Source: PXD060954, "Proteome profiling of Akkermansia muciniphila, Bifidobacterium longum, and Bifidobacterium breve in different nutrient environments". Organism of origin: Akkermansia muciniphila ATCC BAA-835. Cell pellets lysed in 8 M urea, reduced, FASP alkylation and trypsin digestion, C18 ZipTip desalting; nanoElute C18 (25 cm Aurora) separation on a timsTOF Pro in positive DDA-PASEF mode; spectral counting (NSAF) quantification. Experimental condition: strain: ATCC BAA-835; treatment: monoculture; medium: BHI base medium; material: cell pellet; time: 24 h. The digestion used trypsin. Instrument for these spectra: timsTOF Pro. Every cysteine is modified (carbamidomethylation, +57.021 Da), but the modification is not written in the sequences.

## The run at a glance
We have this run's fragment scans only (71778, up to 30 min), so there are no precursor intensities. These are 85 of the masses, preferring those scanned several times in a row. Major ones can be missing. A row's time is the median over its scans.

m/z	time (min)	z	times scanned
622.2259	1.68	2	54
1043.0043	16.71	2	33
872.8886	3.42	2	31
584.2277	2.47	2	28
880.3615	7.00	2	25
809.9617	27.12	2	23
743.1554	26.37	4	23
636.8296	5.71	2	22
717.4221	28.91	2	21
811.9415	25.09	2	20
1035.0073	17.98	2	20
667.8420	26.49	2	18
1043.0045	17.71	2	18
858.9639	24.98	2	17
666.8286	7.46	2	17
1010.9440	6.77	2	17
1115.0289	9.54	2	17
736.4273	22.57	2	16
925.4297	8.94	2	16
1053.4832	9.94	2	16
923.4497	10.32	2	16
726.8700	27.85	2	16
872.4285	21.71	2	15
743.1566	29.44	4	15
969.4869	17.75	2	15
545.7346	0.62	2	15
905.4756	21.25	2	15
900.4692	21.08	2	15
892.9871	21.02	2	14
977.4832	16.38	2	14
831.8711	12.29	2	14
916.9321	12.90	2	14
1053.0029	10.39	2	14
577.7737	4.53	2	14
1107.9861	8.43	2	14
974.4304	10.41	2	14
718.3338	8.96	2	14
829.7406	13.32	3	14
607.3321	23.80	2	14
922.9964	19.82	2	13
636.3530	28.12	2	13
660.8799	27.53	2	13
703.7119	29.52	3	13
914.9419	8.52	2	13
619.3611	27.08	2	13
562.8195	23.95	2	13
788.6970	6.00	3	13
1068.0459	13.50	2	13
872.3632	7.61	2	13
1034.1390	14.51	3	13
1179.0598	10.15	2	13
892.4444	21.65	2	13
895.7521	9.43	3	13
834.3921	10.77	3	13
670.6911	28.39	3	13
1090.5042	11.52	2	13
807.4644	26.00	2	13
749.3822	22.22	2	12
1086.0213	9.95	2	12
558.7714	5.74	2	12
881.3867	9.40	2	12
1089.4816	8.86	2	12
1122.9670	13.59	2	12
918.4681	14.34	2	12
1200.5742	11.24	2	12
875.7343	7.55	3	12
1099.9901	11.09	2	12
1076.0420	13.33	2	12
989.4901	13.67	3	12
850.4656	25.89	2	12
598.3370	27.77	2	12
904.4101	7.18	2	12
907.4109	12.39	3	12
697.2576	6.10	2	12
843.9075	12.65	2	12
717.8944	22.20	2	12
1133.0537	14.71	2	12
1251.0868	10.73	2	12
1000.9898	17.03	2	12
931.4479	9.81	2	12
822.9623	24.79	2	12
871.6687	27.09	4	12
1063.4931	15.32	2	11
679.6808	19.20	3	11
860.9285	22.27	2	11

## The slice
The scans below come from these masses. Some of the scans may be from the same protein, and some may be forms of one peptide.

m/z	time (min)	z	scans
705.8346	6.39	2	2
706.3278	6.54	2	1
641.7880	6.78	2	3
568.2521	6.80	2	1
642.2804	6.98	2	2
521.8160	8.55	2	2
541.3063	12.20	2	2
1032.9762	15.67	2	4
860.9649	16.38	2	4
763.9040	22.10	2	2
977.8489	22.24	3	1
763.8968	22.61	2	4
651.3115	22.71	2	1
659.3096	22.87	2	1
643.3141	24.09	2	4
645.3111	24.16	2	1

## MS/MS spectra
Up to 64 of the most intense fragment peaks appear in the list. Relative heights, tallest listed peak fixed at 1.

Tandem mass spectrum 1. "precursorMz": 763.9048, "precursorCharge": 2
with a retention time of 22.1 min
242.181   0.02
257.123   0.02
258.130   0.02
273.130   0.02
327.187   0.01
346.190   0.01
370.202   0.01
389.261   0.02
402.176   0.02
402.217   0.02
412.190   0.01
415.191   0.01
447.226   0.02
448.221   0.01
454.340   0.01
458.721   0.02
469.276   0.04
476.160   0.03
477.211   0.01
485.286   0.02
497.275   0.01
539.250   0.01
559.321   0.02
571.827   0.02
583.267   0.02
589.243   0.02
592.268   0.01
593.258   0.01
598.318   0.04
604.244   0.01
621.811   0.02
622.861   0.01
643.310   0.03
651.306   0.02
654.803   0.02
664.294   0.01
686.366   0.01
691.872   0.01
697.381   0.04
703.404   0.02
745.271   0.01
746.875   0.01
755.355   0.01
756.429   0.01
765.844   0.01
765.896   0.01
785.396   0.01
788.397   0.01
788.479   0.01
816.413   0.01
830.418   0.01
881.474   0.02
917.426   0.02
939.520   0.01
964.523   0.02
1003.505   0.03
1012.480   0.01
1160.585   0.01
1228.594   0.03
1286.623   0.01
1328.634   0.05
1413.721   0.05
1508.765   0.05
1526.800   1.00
Peak identities: y2 at 257.123, y3 at 370.202, y4 at 469.276, y5 at 598.318, y6 at 697.381, y8 at 939.520, y10++ at 643.310, y11 at 1413.721, b3 at 402.217, b6 at 830.418, b11++ at 686.366, precursor at 1526.800
Top hit: LKCWELVEVLTH
Confidence: 90%

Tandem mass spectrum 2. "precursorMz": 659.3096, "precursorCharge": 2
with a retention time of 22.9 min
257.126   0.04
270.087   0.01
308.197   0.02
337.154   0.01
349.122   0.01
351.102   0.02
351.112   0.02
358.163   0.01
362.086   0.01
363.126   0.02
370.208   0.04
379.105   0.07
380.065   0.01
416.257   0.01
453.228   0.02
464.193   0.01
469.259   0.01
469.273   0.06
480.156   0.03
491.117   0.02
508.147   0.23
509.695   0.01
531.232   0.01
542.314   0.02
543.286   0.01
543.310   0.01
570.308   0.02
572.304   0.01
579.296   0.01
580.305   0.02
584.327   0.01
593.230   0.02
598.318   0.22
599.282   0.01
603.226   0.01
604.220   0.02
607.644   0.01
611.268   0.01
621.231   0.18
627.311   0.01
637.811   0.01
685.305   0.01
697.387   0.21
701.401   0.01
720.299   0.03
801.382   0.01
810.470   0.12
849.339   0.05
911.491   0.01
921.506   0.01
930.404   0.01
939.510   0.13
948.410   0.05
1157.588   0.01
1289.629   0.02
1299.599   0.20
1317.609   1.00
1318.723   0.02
Compared with scan 1, this peptide measures about 209.19 Da lighter. The peaks in common include that scan's y2, y3, y4, y5, y6 and y8. Moved by the same mass: that scan's b6 to 621.231 (b4 here).
Peak identities: y2 at 257.126, y3 at 370.208, y4 at 469.273, y5 at 598.318, y6 at 697.387, y7 at 810.470, y8 at 939.510, y9 at 1157.588, y9++ at 579.296, b2 at 379.105, b3 at 508.147, b4 at 621.231, b5 at 720.299, b6 at 849.339, b7 at 948.410, y5-H2O at 580.305, y8-H2O at 921.506, b4-H2O at 603.226, b7-H2O at 930.404, a2 at 351.112, a3 at 480.156, precursor at 1317.609
Top hit: CW[+31.9898]ELVEVLTH
Confidence: 90%

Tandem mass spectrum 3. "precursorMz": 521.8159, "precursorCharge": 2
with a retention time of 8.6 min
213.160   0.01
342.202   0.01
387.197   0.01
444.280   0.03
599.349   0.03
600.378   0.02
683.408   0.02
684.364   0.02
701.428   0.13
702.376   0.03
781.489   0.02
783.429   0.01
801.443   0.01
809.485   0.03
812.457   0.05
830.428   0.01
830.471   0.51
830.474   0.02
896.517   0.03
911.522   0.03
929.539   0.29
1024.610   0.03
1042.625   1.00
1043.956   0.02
Peak identities: y4 at 444.280, y5 at 600.378, y6 at 701.428, y7 at 830.474, y8 at 929.539, b2 at 213.160, b3 at 342.202, b5 at 599.349, b7 at 809.485, b8 at 896.517, y7-H2O at 812.457, y8-H2O at 911.522, a7 at 781.489, precursor at 1042.625, internal ETR at 387.197
Top hit: IVETRPLSK
Confidence: 99%

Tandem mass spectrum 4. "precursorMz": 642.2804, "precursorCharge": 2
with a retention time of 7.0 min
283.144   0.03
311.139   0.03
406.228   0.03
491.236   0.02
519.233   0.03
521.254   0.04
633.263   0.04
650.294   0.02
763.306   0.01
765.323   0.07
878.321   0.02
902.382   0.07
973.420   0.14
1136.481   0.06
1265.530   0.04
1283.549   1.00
Peak identities: y4 at 406.228, y5 at 521.254, y6 at 650.294, y7 at 765.323, y8 at 902.382, y9 at 973.420, y10 at 1136.481, b2 at 311.139, b4 at 519.233, b6 at 763.306, b7 at 878.321, a2 at 283.144, a4 at 491.236, precursor at 1283.549
Top hit: FYAHDEN[+0.9840]STAK
Confidence: 99%

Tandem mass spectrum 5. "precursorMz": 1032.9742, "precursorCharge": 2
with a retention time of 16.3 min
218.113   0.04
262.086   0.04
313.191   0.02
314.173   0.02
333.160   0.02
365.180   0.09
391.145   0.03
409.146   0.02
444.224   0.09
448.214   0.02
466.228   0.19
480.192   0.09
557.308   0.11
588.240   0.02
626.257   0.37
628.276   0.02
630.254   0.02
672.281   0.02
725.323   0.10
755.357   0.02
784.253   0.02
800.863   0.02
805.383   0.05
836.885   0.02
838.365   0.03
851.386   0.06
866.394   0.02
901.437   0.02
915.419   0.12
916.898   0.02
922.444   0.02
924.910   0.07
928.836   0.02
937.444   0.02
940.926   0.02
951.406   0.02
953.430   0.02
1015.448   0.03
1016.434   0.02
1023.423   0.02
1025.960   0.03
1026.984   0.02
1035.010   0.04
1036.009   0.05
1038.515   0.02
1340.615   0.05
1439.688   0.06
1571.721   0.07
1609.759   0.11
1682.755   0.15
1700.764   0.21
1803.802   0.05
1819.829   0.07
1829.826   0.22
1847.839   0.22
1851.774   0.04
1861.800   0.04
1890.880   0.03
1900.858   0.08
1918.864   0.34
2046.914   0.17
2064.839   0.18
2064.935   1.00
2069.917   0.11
Peak identities: no assignments
Top hit: unknown

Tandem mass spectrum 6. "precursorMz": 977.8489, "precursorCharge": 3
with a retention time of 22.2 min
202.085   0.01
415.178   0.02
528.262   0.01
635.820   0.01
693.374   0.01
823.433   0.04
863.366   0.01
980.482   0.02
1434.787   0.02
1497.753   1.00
Peak identities: no assignments
Top hit: no confident match

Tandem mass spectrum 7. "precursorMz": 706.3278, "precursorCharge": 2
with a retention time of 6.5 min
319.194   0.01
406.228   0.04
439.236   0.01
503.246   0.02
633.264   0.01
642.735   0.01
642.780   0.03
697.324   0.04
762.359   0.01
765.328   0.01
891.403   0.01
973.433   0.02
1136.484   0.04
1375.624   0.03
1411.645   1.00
Against scan 4, the neutral mass is about 128.09 Da heavier. Shared peaks include that scan's y4, y7, y9 and y10. Moved by the same mass: scan 4's b2 to 439.236 (b3 here), b6 to 891.403 (b7 here).
Peak identities: y3 at 319.194, y4 at 406.228, y7 at 765.328, y9 at 973.433, y10 at 1136.484, b3 at 439.236, b6 at 762.359, b7 at 891.403, b11++ at 633.264, y5-H2O at 503.246, precursor-H2O++ at 697.324, precursor at 1411.645
Top hit: KFYAHDEN[+0.9840]STAK
Confidence: 98%

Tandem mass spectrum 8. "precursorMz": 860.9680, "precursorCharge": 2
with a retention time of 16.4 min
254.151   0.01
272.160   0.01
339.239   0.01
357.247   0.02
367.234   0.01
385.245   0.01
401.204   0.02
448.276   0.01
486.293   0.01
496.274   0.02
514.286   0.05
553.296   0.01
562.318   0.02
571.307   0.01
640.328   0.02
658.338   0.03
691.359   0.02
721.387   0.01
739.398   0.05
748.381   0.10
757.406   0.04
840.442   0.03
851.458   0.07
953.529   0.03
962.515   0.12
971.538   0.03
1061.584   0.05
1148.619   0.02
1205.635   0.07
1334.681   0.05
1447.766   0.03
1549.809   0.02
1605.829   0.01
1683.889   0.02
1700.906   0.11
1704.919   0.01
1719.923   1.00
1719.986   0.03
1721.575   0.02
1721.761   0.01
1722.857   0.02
Peak identities: no assignments
Top hit: no peptide assigned
Part of the spectrum fits: LGTIEGSVTLGENTTVK, charge 2, m/z 859.96; its peaks: b3 at 272.160, b4 at 385.245, y4 at 448.276, b5 at 514.286, y5 at 562.318, b6 at 571.307, b7 at 658.338, y6 at 691.359, y7 at 748.381, b8 at 757.406, y9 at 962.515, b10 at 971.538, y10 at 1061.584, y11 at 1148.619, y12 at 1205.635, y13 at 1334.681, y14 at 1447.766, y16 at 1605.829

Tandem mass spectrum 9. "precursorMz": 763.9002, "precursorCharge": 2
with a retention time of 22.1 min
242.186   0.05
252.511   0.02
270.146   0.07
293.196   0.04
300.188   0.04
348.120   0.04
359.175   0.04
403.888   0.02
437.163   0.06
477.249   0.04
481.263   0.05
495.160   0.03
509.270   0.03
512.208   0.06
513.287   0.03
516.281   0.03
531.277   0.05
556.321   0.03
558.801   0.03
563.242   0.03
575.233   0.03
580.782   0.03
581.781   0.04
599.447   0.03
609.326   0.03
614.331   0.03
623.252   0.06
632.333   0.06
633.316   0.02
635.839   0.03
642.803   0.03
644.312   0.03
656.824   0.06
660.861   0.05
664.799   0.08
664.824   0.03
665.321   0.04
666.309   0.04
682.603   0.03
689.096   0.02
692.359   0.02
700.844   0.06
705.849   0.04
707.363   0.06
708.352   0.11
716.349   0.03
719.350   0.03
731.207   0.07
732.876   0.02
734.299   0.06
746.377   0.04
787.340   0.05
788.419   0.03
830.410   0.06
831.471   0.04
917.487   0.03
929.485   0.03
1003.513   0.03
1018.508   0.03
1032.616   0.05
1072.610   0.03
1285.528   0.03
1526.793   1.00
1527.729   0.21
Peak identities: y11++ at 707.363, b2 at 242.186, b6 at 830.410, b7 at 929.485, b10++ at 635.839, precursor at 1526.793
Top hit: LKCWELVEVLTH
Confidence: 90%

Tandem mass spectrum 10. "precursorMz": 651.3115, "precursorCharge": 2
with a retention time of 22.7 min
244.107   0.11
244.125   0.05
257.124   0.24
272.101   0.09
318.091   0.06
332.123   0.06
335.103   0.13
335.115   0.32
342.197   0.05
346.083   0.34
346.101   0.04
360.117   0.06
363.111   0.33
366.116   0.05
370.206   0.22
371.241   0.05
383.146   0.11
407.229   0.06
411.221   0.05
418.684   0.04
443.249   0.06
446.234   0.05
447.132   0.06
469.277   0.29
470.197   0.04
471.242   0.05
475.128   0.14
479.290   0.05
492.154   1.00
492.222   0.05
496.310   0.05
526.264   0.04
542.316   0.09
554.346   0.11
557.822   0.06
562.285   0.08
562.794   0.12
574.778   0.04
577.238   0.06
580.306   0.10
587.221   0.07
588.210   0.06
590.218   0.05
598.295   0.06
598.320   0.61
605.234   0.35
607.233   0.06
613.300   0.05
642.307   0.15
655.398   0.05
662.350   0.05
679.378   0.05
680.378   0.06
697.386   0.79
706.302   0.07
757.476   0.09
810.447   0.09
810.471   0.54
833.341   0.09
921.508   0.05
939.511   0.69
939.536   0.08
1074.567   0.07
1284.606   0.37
Compared with scan 2, this peptide measures about 16.00 Da lighter. Recurring here: scan 2's y2, y3, y4, y5, y6, y7 and y8. Moved by the same mass: that scan's b2 to 363.111, b3 to 492.154, b4 to 605.234, b6 to 833.341.
Peak identities: y2 at 257.124, y3 at 370.206, y4 at 469.277, y5 at 598.320, y6 at 697.386, y7 at 810.471, y8 at 939.511, b2 at 363.111, b3 at 492.154, b4 at 605.234, b6 at 833.341, y5-H2O at 580.306, y6-H2O at 679.378, y8-H2O at 921.508, y9-H2O++ at 562.285, b4-H2O at 587.221, a2 at 335.115, a4 at 577.238, precursor-H2O++ at 642.307, internal W[+15.9949]E at 332.123, internal EVLT at 443.249, internal ELVE at 471.242
Top hit: CW[+15.9949]ELVEVLTH
Confidence: 90%

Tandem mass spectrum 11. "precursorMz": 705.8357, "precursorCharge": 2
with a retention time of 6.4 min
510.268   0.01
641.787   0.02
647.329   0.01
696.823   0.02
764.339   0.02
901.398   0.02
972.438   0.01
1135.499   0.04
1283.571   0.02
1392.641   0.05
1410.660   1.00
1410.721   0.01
Against scan 7, the neutral mass is about 0.98 Da lighter. Moved by the same mass: that scan's y7 to 764.339, y9 to 972.438, y10 to 1135.499.
Peak identities: y7 at 764.339, y8 at 901.398, y9 at 972.438, y10 at 1135.499, y11++ at 641.787, b4 at 510.268, b5 at 647.329, precursor-H2O++ at 696.823, precursor at 1410.660
Top hit: KFYAHDENSTAK
Confidence: 90%

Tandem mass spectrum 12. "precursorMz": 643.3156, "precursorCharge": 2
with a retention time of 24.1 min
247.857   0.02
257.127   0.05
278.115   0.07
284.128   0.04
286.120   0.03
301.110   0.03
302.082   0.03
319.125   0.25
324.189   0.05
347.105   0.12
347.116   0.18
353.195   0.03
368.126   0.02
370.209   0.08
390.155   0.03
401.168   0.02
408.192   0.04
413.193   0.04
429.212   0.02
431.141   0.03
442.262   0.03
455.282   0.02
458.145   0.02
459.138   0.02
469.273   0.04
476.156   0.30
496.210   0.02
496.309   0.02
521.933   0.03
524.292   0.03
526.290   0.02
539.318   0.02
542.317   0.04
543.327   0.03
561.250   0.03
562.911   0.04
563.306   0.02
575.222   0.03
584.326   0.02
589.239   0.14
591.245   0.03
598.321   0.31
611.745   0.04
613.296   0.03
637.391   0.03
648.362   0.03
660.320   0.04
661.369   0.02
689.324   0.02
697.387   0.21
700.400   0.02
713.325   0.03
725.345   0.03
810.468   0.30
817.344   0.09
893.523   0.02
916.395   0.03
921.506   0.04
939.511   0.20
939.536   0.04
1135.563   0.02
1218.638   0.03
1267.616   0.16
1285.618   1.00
Relative to scan 10, this peptide measures about 15.99 Da lighter. The peaks in common include that scan's y2, y3, y4, y5, y6, y7 and y8. Moved by the same mass: scan 10's b2 to 347.116, b3 to 476.156, b4 to 589.239, b6 to 817.344.
Peak identities: y2 at 257.127, y3 at 370.209, y4 at 469.273, y5 at 598.321, y6 at 697.387, y7 at 810.468, y8 at 939.511, y9++ at 563.306, b2 at 347.116, b3 at 476.156, b4 at 589.239, b6 at 817.344, y8-H2O at 921.506, b3-H2O at 458.145, a2 at 319.125, a4 at 561.250, precursor at 1285.618, internal WEL at 429.212
Top hit: CWELVEVLTH
Confidence: 99%

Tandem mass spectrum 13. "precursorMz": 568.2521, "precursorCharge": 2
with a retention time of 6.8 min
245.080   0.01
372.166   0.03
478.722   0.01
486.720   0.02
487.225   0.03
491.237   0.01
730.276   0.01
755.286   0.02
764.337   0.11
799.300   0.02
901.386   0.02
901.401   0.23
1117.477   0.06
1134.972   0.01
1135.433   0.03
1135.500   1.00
Compared with scan 11, the neutral mass is about 275.17 Da lighter. The peaks in common include that scan's y7 and y8. Shifted by that mass: scan 11's b5 to 372.166 (b3 here).
Peak identities: y7 at 764.337, y8 at 901.401, y9++ at 486.720, b3 at 372.166, b6 at 730.276, b7-H2O at 799.300, precursor at 1135.500
Top hit: YAHDENSTAK
Confidence: 90%

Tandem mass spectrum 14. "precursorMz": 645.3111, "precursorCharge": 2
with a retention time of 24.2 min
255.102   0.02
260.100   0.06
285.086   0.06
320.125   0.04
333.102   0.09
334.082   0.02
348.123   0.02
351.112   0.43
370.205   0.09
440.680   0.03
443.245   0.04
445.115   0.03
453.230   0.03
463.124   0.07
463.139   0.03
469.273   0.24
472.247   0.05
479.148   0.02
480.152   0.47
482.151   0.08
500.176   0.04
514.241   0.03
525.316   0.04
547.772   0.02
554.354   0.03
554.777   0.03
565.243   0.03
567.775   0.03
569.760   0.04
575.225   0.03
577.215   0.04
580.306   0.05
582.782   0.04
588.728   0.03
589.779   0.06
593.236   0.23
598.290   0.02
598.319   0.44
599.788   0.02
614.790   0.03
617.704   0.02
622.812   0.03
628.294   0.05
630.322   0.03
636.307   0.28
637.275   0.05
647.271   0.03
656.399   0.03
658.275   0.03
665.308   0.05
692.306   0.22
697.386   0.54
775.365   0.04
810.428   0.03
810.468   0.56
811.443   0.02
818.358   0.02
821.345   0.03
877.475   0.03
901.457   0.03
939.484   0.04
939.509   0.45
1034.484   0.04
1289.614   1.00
Relative to scan 12, the neutral mass is about 3.99 Da heavier. Recurring here: that scan's y3, y4, y5, y6, y7 and y8. Moved by the same mass: scan 12's b2 to 351.112, b3 to 480.152, b4 to 593.236, b6 to 821.345.
Peak identities: y3 at 370.205, y4 at 469.273, y5 at 598.319, y6 at 697.386, y7 at 810.468, y8 at 939.509, b2 at 351.112, b3 at 480.152, b4 at 593.236, b5 at 692.306, b6 at 821.345, y5-H2O at 580.306, b2-H2O at 333.102, b4-H2O at 575.225, a4 at 565.243, precursor-H2O++ at 636.307, precursor at 1289.614, internal W[+3.9949]E at 320.125, internal EVLT at 443.245
Top hit: CW[+3.9949]ELVEVLTH
Confidence: 90%

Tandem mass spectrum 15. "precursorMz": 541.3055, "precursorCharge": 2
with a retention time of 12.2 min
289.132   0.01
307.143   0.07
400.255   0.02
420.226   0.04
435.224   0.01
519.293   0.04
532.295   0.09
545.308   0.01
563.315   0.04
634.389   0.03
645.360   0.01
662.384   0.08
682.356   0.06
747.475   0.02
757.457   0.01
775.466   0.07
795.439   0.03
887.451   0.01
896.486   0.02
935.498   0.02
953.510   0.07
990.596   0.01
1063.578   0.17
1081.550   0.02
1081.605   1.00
Peak identities: y2 at 307.143, y3 at 420.226, y4 at 519.293, y5 at 682.356, y6 at 795.439, y7 at 896.486, y8 at 953.510, b4 at 400.255, b5 at 563.315, b6 at 662.384, b7 at 775.466, b8 at 935.498, y2-H2O at 289.132, b5-H2O at 545.308, b6-NH3 at 645.360, b7-H2O at 757.457, a6 at 634.389, a7 at 747.475, precursor-H2O++ at 532.295, precursor at 1081.605, internal GTLY at 435.224
Top hit: KGTLYVICK
Confidence: 99%

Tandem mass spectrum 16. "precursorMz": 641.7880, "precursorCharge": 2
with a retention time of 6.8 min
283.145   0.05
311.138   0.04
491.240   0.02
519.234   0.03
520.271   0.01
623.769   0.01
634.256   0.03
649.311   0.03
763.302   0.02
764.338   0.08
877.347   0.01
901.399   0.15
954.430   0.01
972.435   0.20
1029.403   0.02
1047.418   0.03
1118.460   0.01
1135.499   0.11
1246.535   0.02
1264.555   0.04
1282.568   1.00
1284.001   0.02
Compared with scan 4, this peptide measures about 0.98 Da lighter. Recurring here: scan 4's b2, b4 and b6. Moved by the same mass: that scan's b7 to 877.347, y5 to 520.271, y6 to 649.311, y7 to 764.338, y8 to 901.399.
Peak identities: y5 at 520.271, y6 at 649.311, y7 at 764.338, y8 at 901.399, y9 at 972.435, y10 at 1135.499, b2 at 311.138, b4 at 519.234, b5 at 634.256, b6 at 763.302, b7 at 877.347, y9-H2O at 954.430, b9-H2O at 1047.418, b10-H2O at 1118.460, a2 at 283.145, a4 at 491.240, precursor at 1282.568
Top hit: FYAHDENSTAK
Confidence: 99%

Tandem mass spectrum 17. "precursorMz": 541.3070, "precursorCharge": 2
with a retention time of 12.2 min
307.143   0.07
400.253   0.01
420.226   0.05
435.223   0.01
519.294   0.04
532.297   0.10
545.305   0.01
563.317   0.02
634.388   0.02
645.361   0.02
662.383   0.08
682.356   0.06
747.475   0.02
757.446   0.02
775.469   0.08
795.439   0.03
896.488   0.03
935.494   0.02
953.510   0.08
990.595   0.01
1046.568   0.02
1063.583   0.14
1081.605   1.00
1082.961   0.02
The same precursor as scan 15 and at about the same time. Recurring here: that scan's b8, y2, y3, y4, y5, y6, y7 and y8.
Peak identities: y2 at 307.143, y3 at 420.226, y4 at 519.294, y5 at 682.356, y6 at 795.439, y7 at 896.488, y8 at 953.510, b4 at 400.253, b5 at 563.317, b6 at 662.383, b7 at 775.469, b8 at 935.494, b5-H2O at 545.305, b6-NH3 at 645.361, a6 at 634.388, a7 at 747.475, precursor-H2O++ at 532.297, precursor at 1081.605, internal GTLY at 435.223
Top hit: KGTLYVICK
Confidence: 99%

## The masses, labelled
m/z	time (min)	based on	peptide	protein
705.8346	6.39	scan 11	KFYAHDENSTAK	rpsQ
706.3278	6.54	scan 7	KFYAHDEN[+0.9840]STAK	rpsQ
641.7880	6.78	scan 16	FYAHDENSTAK	rpsQ
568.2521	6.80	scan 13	YAHDENSTAK	rpsQ
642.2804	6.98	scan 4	FYAHDEN[+0.9840]STAK	rpsQ
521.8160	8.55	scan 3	IVETRPLSK	rpsQ
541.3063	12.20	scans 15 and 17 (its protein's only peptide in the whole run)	KGTLYVICK	rpmJ (rests on one peptide)
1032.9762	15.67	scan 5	unassigned	-
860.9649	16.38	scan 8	unassigned	-
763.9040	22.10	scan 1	LKCWELVEVLTH	rpsQ
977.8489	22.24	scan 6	unassigned	-
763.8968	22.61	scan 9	LKCWELVEVLTH	rpsQ
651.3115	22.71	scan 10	CW[+15.9949]ELVEVLTH	rpsQ
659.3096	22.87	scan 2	CW[+31.9898]ELVEVLTH	rpsQ
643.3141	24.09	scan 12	CWELVEVLTH	rpsQ
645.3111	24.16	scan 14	CW[+3.9949]ELVEVLTH	rpsQ

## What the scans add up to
- Scans 1, 2, 3, 4, 7, 9, 10, 11, 12, 13, 14 and 16: 6 peptides of Small ribosomal subunit protein uS17 (rpsQ, B2UMT0). These scans cover residues 52-63 and 70-90 of its 90 residues.